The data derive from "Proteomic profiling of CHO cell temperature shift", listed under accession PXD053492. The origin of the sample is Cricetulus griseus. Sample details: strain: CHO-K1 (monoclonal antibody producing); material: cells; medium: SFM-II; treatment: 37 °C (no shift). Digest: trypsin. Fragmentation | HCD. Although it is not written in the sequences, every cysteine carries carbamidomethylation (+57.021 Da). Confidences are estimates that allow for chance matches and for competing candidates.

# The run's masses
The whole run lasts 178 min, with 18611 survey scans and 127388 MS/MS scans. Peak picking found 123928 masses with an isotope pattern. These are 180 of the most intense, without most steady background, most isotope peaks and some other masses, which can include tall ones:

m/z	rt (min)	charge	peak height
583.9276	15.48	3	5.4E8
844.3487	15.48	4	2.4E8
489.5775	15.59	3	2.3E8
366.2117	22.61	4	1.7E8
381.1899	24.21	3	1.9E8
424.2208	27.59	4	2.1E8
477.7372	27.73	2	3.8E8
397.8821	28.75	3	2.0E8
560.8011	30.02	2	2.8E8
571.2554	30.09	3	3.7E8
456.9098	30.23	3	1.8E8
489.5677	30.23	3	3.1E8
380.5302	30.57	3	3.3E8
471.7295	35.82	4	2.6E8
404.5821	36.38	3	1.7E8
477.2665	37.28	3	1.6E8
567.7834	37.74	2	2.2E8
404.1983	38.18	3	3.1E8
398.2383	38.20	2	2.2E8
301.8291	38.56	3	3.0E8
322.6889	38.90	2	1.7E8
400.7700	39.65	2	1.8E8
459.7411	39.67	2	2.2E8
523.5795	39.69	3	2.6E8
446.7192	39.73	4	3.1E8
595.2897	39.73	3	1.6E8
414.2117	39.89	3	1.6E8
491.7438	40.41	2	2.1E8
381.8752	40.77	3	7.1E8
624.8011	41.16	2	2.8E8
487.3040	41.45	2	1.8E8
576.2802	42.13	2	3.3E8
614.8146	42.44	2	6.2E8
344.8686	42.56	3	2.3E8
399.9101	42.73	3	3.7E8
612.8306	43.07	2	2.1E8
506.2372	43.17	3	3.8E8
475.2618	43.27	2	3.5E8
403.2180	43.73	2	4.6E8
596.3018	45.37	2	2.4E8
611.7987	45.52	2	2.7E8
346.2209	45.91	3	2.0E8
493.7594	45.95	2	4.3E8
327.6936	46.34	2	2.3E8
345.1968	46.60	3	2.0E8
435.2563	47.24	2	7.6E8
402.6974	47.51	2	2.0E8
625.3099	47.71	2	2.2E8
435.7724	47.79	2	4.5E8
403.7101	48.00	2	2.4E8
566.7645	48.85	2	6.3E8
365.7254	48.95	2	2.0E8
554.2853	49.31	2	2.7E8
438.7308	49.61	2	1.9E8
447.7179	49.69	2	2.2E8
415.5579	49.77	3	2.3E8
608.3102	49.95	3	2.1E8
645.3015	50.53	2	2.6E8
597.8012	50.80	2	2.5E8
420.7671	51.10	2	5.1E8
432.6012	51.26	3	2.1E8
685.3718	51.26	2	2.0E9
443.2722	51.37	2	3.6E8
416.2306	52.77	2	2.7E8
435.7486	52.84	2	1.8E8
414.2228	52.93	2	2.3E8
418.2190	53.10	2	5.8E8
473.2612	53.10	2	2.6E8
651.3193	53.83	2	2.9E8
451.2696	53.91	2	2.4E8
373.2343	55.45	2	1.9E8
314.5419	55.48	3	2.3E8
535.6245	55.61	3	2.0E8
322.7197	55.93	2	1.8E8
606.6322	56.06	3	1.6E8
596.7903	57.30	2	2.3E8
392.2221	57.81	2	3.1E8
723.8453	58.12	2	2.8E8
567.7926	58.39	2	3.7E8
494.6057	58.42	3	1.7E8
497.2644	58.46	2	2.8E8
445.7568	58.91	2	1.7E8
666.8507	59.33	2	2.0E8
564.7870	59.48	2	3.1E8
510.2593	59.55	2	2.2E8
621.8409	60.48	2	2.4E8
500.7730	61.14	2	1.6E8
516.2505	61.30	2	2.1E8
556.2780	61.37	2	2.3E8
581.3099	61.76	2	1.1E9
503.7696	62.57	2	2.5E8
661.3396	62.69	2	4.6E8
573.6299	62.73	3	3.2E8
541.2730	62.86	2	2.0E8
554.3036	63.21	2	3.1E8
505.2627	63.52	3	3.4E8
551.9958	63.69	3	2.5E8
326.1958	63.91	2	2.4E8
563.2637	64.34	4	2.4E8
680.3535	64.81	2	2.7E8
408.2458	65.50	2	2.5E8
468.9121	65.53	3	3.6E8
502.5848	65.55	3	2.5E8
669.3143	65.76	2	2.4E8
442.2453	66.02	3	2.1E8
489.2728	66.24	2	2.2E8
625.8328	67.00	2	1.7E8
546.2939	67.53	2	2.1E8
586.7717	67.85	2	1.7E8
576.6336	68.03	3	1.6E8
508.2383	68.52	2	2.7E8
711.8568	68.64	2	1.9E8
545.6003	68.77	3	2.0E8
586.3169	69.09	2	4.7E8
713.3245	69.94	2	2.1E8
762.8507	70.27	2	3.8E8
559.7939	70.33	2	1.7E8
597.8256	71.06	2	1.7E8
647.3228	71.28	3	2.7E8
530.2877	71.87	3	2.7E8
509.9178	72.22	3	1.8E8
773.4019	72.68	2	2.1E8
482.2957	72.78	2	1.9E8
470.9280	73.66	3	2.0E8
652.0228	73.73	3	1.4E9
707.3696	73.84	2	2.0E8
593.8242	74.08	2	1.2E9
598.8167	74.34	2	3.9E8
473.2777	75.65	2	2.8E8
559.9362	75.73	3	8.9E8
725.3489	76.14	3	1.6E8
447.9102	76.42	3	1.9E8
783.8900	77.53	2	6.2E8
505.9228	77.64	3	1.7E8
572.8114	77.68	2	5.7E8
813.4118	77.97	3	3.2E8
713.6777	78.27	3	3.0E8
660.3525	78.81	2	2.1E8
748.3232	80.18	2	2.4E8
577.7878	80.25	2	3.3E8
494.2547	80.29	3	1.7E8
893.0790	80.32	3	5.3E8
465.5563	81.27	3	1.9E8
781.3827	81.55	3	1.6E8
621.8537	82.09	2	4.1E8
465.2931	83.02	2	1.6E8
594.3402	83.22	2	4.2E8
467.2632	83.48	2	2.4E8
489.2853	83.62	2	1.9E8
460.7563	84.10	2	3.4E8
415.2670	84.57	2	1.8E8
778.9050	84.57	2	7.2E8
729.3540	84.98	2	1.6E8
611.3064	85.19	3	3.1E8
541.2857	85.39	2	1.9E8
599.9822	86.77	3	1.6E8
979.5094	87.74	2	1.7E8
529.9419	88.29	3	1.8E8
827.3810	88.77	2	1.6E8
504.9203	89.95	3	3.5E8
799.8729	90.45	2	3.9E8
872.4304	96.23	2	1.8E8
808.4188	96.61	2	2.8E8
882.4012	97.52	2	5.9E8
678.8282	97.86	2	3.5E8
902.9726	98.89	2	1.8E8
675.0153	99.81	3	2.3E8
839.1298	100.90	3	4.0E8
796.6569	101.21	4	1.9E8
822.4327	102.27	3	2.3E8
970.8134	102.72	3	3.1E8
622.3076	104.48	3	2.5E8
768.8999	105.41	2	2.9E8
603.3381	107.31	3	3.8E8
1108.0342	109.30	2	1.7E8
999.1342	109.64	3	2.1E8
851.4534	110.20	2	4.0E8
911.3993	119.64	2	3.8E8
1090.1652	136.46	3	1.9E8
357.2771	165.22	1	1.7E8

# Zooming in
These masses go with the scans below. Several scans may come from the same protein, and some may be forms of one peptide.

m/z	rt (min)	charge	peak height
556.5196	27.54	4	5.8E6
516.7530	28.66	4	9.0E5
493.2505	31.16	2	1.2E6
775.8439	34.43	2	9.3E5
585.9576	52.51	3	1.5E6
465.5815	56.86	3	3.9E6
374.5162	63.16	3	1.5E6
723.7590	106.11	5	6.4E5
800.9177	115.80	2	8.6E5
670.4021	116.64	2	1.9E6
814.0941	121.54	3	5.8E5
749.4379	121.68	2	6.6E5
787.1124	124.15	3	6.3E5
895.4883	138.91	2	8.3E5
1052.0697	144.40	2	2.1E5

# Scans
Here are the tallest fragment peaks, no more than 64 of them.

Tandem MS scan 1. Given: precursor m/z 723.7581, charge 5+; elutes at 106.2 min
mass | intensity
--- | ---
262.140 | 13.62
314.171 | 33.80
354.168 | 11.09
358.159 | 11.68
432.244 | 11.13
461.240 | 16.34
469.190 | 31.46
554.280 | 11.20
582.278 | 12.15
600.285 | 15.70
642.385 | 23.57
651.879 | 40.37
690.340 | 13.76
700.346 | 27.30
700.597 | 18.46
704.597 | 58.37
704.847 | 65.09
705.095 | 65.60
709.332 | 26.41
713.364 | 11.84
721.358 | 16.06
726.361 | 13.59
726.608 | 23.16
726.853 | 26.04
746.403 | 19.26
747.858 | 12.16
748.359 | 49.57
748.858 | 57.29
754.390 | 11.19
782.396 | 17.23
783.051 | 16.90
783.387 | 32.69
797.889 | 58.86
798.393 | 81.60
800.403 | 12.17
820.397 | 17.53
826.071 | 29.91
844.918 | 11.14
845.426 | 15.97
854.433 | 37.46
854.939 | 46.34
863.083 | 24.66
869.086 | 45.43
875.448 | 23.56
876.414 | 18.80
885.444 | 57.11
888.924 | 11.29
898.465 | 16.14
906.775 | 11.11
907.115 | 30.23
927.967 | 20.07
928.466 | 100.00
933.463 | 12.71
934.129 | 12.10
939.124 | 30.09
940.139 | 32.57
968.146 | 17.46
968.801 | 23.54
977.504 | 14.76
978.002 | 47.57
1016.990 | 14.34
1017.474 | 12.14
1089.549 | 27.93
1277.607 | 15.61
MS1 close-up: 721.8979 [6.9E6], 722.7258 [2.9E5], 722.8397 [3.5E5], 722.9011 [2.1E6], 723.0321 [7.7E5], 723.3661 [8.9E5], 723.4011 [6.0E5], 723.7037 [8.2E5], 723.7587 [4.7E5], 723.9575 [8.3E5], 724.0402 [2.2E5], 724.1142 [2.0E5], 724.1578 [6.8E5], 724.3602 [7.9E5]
Matched peaks: {"690.340": "y5", "876.414": "y7", "709.332": "y11++", "844.918": "y14++", "1016.990": "y17++", "783.051": "y20+++", "826.071": "y21+++", "869.086": "y22+++", "906.775": "y23+++", "939.124": "y24+++", "968.146": "y25+++", "600.285": "b5", "713.364": "b6", "800.403": "b7", "700.346": "y11-H2O++", "354.168": "b3-H2O", "469.190": "b4-H2O", "582.278": "b5-H2O", "782.396": "b7-H2O", "783.387": "b14-NH3++", "358.159": "int(LED)", "845.426": "y14++ isotope", "907.115": "y23+++ isotope"}
Candidate sequences:
- ELEDLLSPLEESVKEQSGTIYLQHADEEREK (probable)
Looks chimeric with: DVVFIVGEGEDHDIPIGIDK, 3+, precursor 723.03. Ions: y2 262.140, b3 314.171, y4 432.244, b4 461.240, y6 642.385

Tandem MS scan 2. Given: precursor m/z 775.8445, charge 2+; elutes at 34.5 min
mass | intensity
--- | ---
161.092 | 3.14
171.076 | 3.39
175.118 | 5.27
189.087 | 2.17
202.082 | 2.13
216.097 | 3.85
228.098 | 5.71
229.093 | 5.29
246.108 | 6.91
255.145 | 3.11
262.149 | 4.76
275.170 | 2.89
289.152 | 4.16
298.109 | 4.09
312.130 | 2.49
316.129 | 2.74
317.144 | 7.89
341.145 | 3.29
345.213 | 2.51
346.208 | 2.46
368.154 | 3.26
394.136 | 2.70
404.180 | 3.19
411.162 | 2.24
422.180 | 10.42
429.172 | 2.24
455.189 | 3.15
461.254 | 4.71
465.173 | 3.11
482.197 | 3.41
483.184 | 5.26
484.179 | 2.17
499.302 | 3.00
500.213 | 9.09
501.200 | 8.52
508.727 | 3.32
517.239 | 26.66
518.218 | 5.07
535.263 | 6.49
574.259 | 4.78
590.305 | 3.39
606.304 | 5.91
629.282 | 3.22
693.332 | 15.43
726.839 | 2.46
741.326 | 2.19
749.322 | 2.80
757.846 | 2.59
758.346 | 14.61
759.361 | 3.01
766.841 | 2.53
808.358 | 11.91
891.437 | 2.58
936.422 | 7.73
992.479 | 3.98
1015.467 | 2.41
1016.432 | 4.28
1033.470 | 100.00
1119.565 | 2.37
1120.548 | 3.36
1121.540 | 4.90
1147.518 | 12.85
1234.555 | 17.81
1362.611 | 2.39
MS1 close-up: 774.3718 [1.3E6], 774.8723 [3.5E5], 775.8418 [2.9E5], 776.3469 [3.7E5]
Matched peaks: {"175.118": "y1", "262.149": "y2", "422.180": "y3", "535.263": "y4", "606.304": "y5", "693.332": "y6", "808.358": "y7", "936.422": "y8", "1033.470": "y9", "517.239": "y9++", "1147.518": "y10", "574.259": "y10++", "1234.555": "y11", "1362.611": "y13", "189.087": "b2", "246.108": "b3", "317.144": "b4", "404.180": "b5", "518.218": "b6", "1016.432": "b11", "1015.467": "y9-H2O", "508.727": "y9-NH3++", "171.076": "b2-H2O", "228.098": "b3-H2O", "500.213": "b6-H2O", "501.200": "b6-NH3", "161.092": "a2", "289.152": "a4", "766.841": "precursor-H2O++", "202.082": "int(SN)", "216.097": "int(SGA)", "341.145": "int(PQD)", "455.189": "int(NPQD)"}
Candidate sequences:
- TSGASNPQDSALCSR (confident)

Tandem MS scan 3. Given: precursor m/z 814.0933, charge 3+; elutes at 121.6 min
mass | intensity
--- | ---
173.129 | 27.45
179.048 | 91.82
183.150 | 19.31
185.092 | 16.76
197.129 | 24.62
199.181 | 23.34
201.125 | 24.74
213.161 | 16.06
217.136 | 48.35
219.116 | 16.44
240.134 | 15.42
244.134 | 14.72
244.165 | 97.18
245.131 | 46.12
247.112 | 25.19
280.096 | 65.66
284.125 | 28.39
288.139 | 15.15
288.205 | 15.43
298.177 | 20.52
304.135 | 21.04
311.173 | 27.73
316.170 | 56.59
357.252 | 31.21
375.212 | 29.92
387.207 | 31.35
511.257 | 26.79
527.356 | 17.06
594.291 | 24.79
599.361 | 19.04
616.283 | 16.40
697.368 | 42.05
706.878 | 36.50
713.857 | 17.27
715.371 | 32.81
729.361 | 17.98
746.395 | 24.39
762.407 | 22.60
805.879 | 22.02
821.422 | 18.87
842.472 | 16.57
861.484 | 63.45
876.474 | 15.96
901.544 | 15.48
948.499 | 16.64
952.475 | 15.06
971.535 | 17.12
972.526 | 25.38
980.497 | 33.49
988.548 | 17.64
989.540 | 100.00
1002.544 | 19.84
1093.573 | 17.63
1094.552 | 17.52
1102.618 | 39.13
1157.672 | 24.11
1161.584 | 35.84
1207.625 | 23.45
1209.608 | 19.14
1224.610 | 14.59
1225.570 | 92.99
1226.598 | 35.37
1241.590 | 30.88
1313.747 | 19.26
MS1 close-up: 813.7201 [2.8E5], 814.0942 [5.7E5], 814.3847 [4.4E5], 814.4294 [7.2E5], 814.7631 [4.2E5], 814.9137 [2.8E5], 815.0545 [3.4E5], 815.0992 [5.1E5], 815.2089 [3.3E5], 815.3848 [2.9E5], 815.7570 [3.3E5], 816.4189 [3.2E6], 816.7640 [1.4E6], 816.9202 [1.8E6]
Matched peaks: {"244.165": "y2", "357.252": "y3", "527.356": "y5", "861.484": "y8", "989.540": "y9", "1102.618": "y10", "245.131": "b2", "316.170": "b3", "387.207": "b4", "697.368": "b7", "980.497": "b10", "1093.573": "b11", "1207.625": "b12", "972.526": "y9-NH3", "217.136": "a2", "240.134": "int(AAP)", "284.125": "int(PAD)", "311.173": "int(PVN)", "594.291": "int(PVNPAD)"}
Candidate sequences:
- MLAAPVNPADINMIQGNYGLLPK (confident)

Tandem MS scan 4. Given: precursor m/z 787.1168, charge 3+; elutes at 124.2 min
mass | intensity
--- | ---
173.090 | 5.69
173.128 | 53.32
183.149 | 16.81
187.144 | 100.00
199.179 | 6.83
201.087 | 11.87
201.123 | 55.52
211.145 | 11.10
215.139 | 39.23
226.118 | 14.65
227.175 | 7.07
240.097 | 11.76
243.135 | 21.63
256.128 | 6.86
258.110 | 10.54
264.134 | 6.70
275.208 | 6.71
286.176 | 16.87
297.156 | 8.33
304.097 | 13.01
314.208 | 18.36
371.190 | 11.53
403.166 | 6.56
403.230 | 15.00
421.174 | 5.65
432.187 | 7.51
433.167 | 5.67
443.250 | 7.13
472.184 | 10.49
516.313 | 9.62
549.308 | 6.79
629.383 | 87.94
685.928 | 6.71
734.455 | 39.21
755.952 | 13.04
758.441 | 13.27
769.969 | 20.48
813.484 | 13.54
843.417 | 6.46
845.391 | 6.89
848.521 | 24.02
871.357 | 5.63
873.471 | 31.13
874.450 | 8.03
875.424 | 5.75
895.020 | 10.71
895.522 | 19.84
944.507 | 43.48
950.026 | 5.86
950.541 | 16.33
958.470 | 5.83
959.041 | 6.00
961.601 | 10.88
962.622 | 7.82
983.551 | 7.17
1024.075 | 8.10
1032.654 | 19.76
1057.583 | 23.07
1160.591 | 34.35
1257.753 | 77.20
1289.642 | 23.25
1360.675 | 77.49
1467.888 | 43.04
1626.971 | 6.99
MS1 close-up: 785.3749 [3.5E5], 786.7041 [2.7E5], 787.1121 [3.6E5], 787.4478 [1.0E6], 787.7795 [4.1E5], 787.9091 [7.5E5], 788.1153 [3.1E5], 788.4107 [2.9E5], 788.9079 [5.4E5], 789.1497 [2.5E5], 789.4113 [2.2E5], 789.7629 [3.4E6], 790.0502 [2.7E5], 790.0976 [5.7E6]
Matched peaks: {"275.208": "y2", "848.521": "y7", "961.601": "y8", "1032.654": "y9", "1257.753": "y11", "629.383": "y11++", "685.928": "y12++", "1467.888": "y13", "734.455": "y13++", "769.969": "y14++", "813.484": "y15++", "895.020": "y16++", "959.041": "y17++", "201.123": "b2", "314.208": "b3", "443.250": "b4", "286.176": "y5-NH3++", "950.026": "y17-H2O++", "950.541": "y17-NH3++", "875.424": "b8-NH3", "173.128": "a2", "183.149": "int(PL-CO)", "199.179": "int(LI-CO)", "211.145": "int(PL)", "215.139": "int(IE-CO)", "226.118": "int(PQ)", "227.175": "int(LI)", "240.097": "int(EQ-H2O)", "243.135": "int(IE)", "256.128": "int(SAP)", "258.110": "int(EQ)", "297.156": "int(PQA)", "371.190": "int(IEQ)", "421.174": "int(EQY)", "895.522": "y16++ isotope"}
Candidate sequences:
- SLIEQYSAPLPQAIFLELAKK (probable)

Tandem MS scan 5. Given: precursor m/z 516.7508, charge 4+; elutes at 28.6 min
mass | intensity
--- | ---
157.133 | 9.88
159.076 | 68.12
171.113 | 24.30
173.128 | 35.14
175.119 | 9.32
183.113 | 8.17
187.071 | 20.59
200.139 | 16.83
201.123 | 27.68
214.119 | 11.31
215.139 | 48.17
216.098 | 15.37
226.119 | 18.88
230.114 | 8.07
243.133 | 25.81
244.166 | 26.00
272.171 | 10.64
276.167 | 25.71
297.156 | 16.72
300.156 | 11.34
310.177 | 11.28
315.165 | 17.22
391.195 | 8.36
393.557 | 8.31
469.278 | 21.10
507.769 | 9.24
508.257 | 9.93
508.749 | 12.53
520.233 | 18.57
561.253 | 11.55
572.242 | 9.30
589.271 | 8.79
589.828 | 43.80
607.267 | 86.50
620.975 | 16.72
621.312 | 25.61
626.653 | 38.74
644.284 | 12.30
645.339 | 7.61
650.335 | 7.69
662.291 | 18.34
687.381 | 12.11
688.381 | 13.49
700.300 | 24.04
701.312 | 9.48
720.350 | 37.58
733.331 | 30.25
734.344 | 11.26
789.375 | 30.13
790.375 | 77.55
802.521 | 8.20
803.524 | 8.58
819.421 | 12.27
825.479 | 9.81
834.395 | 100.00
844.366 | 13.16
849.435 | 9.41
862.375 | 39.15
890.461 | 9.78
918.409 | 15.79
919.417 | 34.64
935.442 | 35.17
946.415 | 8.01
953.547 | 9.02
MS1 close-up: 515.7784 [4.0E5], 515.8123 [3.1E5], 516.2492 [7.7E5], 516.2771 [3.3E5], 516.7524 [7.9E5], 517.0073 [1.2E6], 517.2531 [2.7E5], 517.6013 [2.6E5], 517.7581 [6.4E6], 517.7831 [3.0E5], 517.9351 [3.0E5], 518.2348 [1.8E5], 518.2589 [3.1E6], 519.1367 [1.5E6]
Matched peaks: {"244.166": "y2", "469.278": "y4", "825.479": "y7", "953.547": "y8", "589.828": "y10++", "393.557": "y10+++", "626.653": "y16+++", "650.335": "y17+++", "187.071": "b2", "645.339": "y11-NH3++", "789.375": "b14-H2O++", "159.076": "a2", "216.098": "a3"}
Candidate sequences:
- DAGERNDQPQQDLKPQPK (probable)

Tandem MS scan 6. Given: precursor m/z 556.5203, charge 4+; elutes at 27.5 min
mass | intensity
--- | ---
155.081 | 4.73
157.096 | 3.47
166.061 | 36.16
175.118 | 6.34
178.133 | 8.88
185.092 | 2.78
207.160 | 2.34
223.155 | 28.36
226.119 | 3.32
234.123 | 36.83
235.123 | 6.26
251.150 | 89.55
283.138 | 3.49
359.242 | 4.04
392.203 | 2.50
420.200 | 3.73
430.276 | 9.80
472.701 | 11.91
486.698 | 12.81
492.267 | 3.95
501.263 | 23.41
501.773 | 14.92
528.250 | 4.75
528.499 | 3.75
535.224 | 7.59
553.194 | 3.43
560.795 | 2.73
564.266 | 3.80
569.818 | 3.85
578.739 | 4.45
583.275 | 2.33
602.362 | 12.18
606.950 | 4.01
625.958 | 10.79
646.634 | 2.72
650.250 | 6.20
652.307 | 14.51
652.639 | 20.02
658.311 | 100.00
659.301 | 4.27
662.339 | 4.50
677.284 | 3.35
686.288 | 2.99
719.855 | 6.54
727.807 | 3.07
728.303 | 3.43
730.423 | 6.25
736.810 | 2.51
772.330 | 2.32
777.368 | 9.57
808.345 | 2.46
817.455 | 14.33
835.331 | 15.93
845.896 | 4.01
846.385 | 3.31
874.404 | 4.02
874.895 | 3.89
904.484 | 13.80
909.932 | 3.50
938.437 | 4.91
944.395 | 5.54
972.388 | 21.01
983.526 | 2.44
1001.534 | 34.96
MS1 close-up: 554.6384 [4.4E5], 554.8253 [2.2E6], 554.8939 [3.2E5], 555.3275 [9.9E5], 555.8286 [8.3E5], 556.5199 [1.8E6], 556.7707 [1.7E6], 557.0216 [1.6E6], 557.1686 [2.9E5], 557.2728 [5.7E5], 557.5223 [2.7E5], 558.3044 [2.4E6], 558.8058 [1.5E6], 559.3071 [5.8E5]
Matched peaks: {"175.118": "y1", "359.242": "y3", "430.276": "y4", "602.362": "y6", "730.423": "y7", "817.455": "y8", "904.484": "y9", "1001.534": "y10", "501.263": "y10++", "662.339": "y13++", "719.855": "y14++", "777.368": "y15++", "845.896": "y16++", "564.266": "y16+++", "874.404": "y17++", "583.275": "y17+++", "909.932": "y18++", "606.950": "y18+++", "938.437": "y19++", "625.958": "y19+++", "658.311": "y20+++", "528.250": "y21++++", "251.150": "b2", "983.526": "y10-H2O", "492.267": "y10-H2O++", "560.795": "y11-H2O++", "223.155": "a2", "155.081": "int(PG)", "157.096": "int(PS-CO)", "185.092": "int(PS)", "226.119": "int(PGA)", "283.138": "int(PGAG)", "420.200": "int(GQHP)", "535.224": "int(PGAGHD)", "528.499": "y21++++ isotope"}
Candidate sequences:
- LHPGAGHDDGQHPSSQTAAALR (confident)

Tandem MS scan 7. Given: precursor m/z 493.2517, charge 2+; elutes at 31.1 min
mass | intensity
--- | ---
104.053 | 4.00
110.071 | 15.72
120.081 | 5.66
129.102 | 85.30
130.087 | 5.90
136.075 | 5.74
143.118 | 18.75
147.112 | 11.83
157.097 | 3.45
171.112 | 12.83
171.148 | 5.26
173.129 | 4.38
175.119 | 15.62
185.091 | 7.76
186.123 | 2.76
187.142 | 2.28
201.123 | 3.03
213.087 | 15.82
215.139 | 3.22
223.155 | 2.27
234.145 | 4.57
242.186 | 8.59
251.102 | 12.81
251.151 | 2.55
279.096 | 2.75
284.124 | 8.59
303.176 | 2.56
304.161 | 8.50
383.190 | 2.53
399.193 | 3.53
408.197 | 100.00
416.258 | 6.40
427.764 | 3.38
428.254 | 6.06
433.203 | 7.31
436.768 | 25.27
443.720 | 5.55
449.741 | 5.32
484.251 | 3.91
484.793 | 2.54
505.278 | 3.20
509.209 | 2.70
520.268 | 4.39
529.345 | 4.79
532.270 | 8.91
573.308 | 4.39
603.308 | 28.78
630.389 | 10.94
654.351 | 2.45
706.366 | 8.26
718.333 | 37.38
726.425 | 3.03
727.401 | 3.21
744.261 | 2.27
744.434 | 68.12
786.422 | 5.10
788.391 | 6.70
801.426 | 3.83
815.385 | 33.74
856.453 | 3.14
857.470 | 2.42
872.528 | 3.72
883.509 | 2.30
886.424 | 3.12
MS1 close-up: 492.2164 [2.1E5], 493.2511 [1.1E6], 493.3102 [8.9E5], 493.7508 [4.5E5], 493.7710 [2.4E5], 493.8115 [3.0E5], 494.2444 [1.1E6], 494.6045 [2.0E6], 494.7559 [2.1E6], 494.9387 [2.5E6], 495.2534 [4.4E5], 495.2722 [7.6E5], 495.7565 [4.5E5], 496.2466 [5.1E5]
Matched peaks: {"175.119": "y1", "304.161": "y2", "433.203": "y3", "532.270": "y4", "603.308": "y5", "718.333": "y6", "815.385": "y7", "408.197": "y7++", "886.424": "y8", "443.720": "y8++", "171.112": "b2", "383.190": "b4", "399.193": "y7-H2O++", "143.118": "a2", "185.091": "int(PD-CO)", "213.087": "int(PD)", "284.124": "int(APD)"}
Candidate sequences:
- VAPDAVEER (confident)

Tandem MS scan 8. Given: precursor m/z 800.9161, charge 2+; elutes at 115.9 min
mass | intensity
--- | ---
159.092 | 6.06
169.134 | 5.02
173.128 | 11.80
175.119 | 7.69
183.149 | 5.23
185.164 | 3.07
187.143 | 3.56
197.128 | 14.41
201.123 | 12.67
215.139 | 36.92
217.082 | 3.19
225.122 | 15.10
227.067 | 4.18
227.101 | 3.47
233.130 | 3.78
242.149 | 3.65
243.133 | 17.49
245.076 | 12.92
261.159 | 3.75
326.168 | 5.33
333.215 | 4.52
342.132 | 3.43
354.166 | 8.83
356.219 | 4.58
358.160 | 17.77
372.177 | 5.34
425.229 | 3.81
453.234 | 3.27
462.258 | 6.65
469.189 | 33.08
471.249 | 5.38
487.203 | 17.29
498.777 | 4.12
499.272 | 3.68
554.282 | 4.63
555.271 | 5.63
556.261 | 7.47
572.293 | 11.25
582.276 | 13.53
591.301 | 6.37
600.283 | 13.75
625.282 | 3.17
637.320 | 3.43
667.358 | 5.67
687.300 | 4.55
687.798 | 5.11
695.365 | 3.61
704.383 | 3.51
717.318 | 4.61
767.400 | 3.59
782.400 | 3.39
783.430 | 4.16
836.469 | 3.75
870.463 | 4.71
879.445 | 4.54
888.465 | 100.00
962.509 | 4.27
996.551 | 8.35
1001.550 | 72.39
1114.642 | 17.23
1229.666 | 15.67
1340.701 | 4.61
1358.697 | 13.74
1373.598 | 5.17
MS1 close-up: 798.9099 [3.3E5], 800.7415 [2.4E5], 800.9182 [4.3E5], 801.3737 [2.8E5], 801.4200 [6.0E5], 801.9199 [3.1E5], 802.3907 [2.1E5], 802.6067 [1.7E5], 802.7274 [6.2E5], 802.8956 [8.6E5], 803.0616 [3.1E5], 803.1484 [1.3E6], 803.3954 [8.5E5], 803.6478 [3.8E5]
Matched peaks: {"333.215": "y3", "462.258": "y4", "591.301": "y5", "704.383": "y6", "888.465": "y8", "1001.550": "y9", "1114.642": "y10", "1229.666": "y11", "1358.697": "y12", "243.133": "b2", "372.177": "b3", "487.203": "b4", "600.283": "b5", "783.430": "y7-H2O", "870.463": "y8-H2O", "1340.701": "y12-H2O", "225.122": "b2-H2O", "354.166": "b3-H2O", "469.189": "b4-H2O", "582.276": "b5-H2O", "695.365": "b6-H2O", "782.400": "b7-H2O", "879.445": "b8-H2O", "215.139": "a2", "572.293": "a5", "173.128": "int(LS-CO)", "201.123": "int(LS)", "217.082": "int(ES)", "227.067": "int(ED-H2O)", "245.076": "int(ED)", "358.160": "int(LED)", "471.249": "int(LEDL)", "556.261": "int(PLEES)"}
Candidate sequences:
- ELEDLLSPLEESVK (confident)

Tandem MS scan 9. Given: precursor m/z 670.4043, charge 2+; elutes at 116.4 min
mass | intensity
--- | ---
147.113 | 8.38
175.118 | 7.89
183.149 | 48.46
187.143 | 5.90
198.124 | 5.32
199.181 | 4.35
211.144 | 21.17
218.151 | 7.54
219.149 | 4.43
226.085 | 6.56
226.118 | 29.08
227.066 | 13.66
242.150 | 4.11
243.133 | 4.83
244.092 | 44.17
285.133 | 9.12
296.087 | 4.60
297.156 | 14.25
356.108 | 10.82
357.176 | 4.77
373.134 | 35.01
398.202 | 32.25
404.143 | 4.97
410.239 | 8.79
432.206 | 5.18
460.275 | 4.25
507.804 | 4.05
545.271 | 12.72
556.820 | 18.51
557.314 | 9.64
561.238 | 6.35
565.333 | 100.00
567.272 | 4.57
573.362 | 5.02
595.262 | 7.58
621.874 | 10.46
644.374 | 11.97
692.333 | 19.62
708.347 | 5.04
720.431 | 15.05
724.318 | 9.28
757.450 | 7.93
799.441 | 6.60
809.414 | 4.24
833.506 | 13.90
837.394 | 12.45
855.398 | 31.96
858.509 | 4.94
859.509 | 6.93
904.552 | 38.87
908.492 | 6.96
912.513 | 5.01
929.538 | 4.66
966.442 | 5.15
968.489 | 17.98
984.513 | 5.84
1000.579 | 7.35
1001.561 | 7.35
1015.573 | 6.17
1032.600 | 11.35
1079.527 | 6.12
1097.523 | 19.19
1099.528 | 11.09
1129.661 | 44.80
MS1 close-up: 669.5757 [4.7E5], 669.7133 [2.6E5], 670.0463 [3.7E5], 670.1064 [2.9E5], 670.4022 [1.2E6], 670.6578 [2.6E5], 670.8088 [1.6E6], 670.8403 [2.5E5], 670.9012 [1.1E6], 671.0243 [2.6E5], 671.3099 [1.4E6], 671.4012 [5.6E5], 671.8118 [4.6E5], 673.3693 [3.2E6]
Matched peaks: {"147.113": "y1", "218.151": "y2", "460.275": "y4", "573.362": "y5", "720.431": "y6", "833.506": "y7", "904.552": "y8", "1032.600": "y9", "1129.661": "y10", "565.333": "y10++", "621.874": "y11++", "211.144": "b2", "1015.573": "y9-NH3", "507.804": "y9-H2O++", "556.820": "y10-NH3++", "183.149": "a2", "198.124": "int(PQ-CO)", "226.118": "int(PQ)", "243.133": "int(LE)", "297.156": "int(PQA)", "410.239": "int(LPQA)"}
Candidate sequences:
- PLPQAIFLELAK (confident)

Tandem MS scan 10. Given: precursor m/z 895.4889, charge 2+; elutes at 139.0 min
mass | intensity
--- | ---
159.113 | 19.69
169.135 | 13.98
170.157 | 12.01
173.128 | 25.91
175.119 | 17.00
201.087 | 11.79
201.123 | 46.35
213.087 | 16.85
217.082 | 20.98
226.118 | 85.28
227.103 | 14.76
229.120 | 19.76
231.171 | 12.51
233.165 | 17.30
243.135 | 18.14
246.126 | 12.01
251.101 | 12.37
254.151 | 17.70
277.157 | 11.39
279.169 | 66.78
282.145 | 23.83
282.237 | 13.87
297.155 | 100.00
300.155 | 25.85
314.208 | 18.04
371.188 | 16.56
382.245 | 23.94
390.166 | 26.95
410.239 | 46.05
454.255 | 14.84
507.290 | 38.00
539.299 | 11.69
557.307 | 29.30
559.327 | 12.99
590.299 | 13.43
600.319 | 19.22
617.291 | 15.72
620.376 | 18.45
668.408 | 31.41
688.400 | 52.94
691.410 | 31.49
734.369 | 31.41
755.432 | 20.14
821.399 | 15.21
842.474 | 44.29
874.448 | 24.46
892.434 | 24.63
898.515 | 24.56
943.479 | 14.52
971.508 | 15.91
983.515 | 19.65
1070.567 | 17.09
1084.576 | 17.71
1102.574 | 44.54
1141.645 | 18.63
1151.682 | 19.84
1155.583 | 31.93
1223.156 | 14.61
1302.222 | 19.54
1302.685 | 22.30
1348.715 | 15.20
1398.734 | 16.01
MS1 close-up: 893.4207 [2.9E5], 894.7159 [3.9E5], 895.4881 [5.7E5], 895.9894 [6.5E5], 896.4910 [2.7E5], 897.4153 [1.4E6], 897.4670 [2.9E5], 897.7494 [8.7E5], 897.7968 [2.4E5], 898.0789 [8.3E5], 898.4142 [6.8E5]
Compared with scan 4, the neutral mass is about 569.37 Da lighter. Recurring here: that scan's b2 and b3. Moved by the same mass: scan 4's y11 to 688.400 (y6 here).
Matched peaks: {"279.169": "y2", "688.400": "y6", "201.123": "b2", "314.208": "b3", "734.369": "b6", "821.399": "b7", "892.434": "b8", "1102.574": "b10", "1398.734": "b13", "1084.576": "b10-H2O", "173.128": "a2", "297.155": "int(PQA)", "371.188": "int(IEQ)", "410.239": "int(LPQA)", "507.290": "int(PLPQA)", "557.307": "int(PQAIF)", "620.376": "int(PLPQAI)"}
Candidate sequences:
- SLIEQYSAPLPQAIFL (confident)

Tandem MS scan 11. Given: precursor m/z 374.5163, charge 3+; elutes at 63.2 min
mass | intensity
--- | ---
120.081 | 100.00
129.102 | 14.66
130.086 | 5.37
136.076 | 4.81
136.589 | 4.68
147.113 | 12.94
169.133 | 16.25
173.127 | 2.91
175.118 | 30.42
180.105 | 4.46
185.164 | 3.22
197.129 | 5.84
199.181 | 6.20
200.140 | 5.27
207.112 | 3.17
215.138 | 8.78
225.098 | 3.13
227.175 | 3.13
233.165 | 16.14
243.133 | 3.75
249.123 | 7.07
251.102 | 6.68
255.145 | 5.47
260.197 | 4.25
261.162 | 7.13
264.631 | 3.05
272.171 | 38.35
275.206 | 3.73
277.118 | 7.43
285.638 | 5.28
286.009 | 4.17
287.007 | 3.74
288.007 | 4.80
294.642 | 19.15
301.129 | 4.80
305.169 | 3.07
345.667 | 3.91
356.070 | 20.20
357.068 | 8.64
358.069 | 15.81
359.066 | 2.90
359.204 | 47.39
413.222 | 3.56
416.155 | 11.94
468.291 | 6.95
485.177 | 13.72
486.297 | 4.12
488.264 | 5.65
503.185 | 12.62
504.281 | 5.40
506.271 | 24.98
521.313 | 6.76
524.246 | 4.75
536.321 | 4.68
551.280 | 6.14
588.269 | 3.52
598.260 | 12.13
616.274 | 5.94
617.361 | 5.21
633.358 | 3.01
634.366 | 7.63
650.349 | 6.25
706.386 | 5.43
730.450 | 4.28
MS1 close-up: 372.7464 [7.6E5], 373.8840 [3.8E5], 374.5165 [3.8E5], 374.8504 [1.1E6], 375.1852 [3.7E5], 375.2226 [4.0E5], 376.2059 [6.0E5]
Matched peaks: {"175.118": "y1", "272.171": "y2", "136.589": "y2++", "359.204": "y3", "180.105": "y3++", "506.271": "y4", "706.386": "y6", "416.155": "b3", "503.185": "b4", "616.274": "b5", "255.145": "y2-NH3", "488.264": "y4-H2O", "413.222": "y7-H2O++", "485.177": "b4-H2O", "598.260": "b5-H2O", "251.102": "a2", "225.098": "int(HS)", "301.129": "int(YH)", "120.081": "imm. F", "136.076": "imm. Y"}
Candidate sequences:
- DYHSLFSPR (confident)

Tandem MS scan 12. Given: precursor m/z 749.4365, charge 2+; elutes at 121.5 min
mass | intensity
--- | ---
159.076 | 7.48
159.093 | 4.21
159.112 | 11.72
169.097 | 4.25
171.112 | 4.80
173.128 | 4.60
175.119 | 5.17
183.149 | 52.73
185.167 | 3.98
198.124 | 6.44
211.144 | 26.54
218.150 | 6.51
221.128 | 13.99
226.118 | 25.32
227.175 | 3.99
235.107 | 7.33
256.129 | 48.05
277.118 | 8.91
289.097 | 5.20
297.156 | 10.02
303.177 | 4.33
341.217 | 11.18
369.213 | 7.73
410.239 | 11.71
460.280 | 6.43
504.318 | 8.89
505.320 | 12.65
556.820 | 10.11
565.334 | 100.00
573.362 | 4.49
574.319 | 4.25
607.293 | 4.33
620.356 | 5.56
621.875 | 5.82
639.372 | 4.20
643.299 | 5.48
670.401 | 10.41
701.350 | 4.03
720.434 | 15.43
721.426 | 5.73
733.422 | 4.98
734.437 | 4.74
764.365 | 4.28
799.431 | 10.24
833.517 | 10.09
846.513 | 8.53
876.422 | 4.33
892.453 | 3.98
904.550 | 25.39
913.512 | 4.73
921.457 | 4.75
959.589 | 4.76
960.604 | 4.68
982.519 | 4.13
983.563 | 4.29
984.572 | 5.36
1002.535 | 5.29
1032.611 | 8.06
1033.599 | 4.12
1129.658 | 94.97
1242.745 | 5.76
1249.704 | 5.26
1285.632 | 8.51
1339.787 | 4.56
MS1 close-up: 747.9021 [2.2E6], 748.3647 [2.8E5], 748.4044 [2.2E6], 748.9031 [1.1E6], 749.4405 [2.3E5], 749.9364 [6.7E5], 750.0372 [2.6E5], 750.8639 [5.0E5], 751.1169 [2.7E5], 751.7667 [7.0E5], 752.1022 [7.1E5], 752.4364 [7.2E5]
Relative to scan 9, the neutral mass is about 158.06 Da heavier. The peaks in common include that scan's y5, y6, y7, y8, y9, y10, y10++ and y11++. Shifted by that mass: that scan's b2 to 369.213 (b4 here).
Matched peaks: {"218.150": "y2", "460.280": "y4", "573.362": "y5", "720.434": "y6", "833.517": "y7", "904.550": "y8", "1032.611": "y9", "1129.658": "y10", "565.334": "y10++", "1242.745": "y11", "621.875": "y11++", "1339.787": "y12", "670.401": "y12++", "159.076": "b2", "256.129": "b3", "369.213": "b4", "556.820": "y10-NH3++", "341.217": "a4", "169.097": "int(AP)", "183.149": "int(PL-CO)", "198.124": "int(PQ-CO)", "211.144": "int(PL)", "226.118": "int(PQ)", "297.156": "int(PQA)", "410.239": "int(LPQA)"}
Candidate sequences:
- SAPLPQAIFLELAK (confident)

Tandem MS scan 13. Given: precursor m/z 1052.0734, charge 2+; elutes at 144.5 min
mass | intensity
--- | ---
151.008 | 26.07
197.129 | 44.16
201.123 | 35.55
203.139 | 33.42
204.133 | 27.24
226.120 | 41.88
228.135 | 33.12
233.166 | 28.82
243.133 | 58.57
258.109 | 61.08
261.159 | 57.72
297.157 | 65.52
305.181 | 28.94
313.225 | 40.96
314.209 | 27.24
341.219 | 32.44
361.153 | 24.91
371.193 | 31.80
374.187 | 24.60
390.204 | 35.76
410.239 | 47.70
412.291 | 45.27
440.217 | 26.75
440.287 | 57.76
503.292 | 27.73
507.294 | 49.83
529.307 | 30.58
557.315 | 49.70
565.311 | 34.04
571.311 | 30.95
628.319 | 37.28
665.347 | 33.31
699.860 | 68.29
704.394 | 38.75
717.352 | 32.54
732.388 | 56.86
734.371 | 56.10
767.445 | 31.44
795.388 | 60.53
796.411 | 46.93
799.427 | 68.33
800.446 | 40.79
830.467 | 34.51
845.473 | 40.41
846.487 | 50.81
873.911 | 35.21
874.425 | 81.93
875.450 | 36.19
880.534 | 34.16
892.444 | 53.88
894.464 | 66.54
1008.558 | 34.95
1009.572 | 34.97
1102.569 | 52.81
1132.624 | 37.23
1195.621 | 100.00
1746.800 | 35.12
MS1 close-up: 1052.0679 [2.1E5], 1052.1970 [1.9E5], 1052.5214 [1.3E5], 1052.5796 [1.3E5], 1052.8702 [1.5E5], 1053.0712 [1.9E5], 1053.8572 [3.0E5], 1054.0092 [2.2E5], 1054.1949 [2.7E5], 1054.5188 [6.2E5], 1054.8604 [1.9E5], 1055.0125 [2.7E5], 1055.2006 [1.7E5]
Relative to scan 10, this peptide measures about 313.17 Da heavier. Shared peaks include that scan's b2, b3, b6, b8 and b10.
Matched peaks: {"203.139": "y2", "201.123": "b2", "314.209": "b3", "571.311": "b5", "734.371": "b6", "892.444": "b8", "1102.569": "b10", "717.352": "b6-NH3", "874.425": "b8-H2O"}
Candidate sequences:
- SLIEQYSAPLPQAIFLELA (probable)

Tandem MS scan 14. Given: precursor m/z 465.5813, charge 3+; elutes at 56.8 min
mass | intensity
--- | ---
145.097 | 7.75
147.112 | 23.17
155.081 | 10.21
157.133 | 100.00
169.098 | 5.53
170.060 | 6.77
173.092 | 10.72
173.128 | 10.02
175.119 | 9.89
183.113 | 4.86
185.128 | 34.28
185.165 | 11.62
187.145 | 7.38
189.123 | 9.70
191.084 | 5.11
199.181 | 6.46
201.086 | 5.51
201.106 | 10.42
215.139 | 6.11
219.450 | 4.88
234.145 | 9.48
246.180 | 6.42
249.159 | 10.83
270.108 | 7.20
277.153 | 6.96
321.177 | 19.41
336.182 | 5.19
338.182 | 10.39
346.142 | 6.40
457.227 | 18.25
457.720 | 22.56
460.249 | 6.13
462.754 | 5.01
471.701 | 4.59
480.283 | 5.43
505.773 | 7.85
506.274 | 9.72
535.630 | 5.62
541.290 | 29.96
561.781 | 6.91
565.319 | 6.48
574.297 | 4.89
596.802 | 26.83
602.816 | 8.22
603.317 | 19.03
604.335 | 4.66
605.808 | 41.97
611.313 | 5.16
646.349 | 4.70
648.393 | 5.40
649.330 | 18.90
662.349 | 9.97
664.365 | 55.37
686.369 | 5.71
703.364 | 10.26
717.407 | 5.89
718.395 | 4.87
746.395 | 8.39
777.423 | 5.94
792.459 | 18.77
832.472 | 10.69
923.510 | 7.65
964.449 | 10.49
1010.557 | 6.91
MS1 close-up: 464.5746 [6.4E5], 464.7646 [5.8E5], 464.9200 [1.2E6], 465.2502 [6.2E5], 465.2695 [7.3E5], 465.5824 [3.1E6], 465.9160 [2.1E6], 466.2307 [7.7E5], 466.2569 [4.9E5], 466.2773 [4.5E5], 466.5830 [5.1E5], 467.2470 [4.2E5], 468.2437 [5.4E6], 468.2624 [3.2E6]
Matched peaks: {"147.112": "y1", "234.145": "y2", "321.177": "y3", "664.365": "y6", "792.459": "y7", "923.510": "y8", "505.773": "y9++", "541.290": "y10++", "605.808": "y11++", "662.349": "y12++", "185.128": "b2", "646.349": "y6-H2O", "596.802": "y11-H2O++", "157.133": "a2", "173.092": "int(EA-CO)", "201.086": "int(EA)", "506.274": "y9++ isotope"}
Candidate sequences:
- ALEASMKPFVSSK (confident)

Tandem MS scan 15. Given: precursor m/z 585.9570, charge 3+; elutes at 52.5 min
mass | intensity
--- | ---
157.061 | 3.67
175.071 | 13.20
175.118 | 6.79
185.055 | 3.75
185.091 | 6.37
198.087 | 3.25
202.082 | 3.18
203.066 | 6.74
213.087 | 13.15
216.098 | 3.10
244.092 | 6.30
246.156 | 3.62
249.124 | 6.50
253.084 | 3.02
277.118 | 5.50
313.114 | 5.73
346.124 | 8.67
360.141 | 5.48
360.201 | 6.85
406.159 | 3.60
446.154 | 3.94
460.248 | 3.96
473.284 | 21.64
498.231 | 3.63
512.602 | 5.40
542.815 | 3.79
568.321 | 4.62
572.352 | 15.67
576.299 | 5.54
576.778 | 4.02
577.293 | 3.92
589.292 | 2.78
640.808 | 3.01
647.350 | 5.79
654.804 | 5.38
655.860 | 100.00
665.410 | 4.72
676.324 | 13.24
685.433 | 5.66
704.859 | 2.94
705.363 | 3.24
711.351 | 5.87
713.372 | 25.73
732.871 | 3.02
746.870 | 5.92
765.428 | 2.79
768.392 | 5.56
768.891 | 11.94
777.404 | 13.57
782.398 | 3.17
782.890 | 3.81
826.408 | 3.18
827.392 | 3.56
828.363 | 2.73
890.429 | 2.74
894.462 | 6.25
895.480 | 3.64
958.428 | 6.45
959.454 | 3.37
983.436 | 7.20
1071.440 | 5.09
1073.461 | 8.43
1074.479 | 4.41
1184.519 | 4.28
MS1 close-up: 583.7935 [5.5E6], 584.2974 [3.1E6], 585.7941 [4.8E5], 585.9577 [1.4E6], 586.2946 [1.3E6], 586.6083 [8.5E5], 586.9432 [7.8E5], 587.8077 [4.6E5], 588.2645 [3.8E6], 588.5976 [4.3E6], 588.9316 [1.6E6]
Matched peaks: {"175.118": "y1", "360.201": "y3", "473.284": "y4", "572.352": "y5", "685.433": "y6", "542.815": "y9++", "655.860": "y11++", "713.372": "y12++", "777.404": "y13++", "203.066": "b2", "446.154": "b4", "828.363": "b7", "1071.440": "b9", "1184.519": "b10", "647.350": "y11-NH3++", "704.859": "y12-NH3++", "768.392": "y13-H2O++", "768.891": "y13-NH3++", "185.055": "b2-H2O", "313.114": "b3-H2O", "406.159": "b7-NH3++", "175.071": "a2", "185.091": "int(DP-CO)", "198.087": "int(SQ-H2O)", "213.087": "int(DP)", "216.098": "int(SQ)", "244.092": "int(QD)", "498.231": "int(DPER)", "705.363": "y12-NH3++ isotope"}
Candidate sequences:
- DSQDPERDQLVIQGR (confident)

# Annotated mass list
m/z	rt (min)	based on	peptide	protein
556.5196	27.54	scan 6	LHPGAGHDDGQHPSSQTAAALR	Tumor suppressor ARF isoform X2 (A0A9J7FCD2)
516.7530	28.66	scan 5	DAGERNDQPQQDLKPQPK	Golgi membrane protein 1 (A0A8C2MS86)
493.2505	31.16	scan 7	VAPDAVEER	Nop9
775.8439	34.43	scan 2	TSGASNPQDSALCSR	Pxn
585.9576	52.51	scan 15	DSQDPERDQLVIQGR	Golgi membrane protein 1 (A0A8C2MS86)
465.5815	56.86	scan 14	ALEASMKPFVSSK	Mecr
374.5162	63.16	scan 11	DYHSLFSPR	Pxn
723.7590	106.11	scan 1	ELEDLLSPLEESVKEQSGTIYLQHADEEREK	Nup62
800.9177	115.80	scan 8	ELEDLLSPLEESVK	Nup62
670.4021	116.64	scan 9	PLPQAIFLELAK	Fdps
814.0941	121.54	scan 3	MLAAPVNPADINMIQGNYGLLPK	Mecr
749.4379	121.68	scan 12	SAPLPQAIFLELAK	Fdps
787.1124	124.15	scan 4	SLIEQYSAPLPQAIFLELAKK	Fdps
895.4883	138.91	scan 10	SLIEQYSAPLPQAIFL	Fdps
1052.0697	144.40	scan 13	SLIEQYSAPLPQAIFLELA	Fdps

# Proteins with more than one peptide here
- Scans 1 and 8: 2 peptides of Nuclear pore glycoprotein p62 (Nup62, G3I722). These scans cover residues 401-431 of its 521 residues.
- Scans 2 and 11: 2 peptides of Paxillin (Pxn, A0A8C2QFD1). These scans cover residues 94-108 and 406-414 of its 589 residues.
- Scans 3 and 14: 2 peptides of Enoyl-[acyl-carrier-protein] reductase, mitochondrial (Mecr, G3H1X7). These scans cover residues 77-99 and 356-368 of its 373 residues.
- Scans 4, 9, 10, 12 and 13: 5 peptides of Farnesyl pyrophosphate synthase (Fdps, A0A9J7HAE3). These scans cover residues 394-414 of its 420 residues.
- Scans 5 and 15: 2 peptides of Golgi membrane protein 1 (LOC100772389, A0A8C2MS86). These scans cover residues 189-206 and 299-313 of its 393 residues.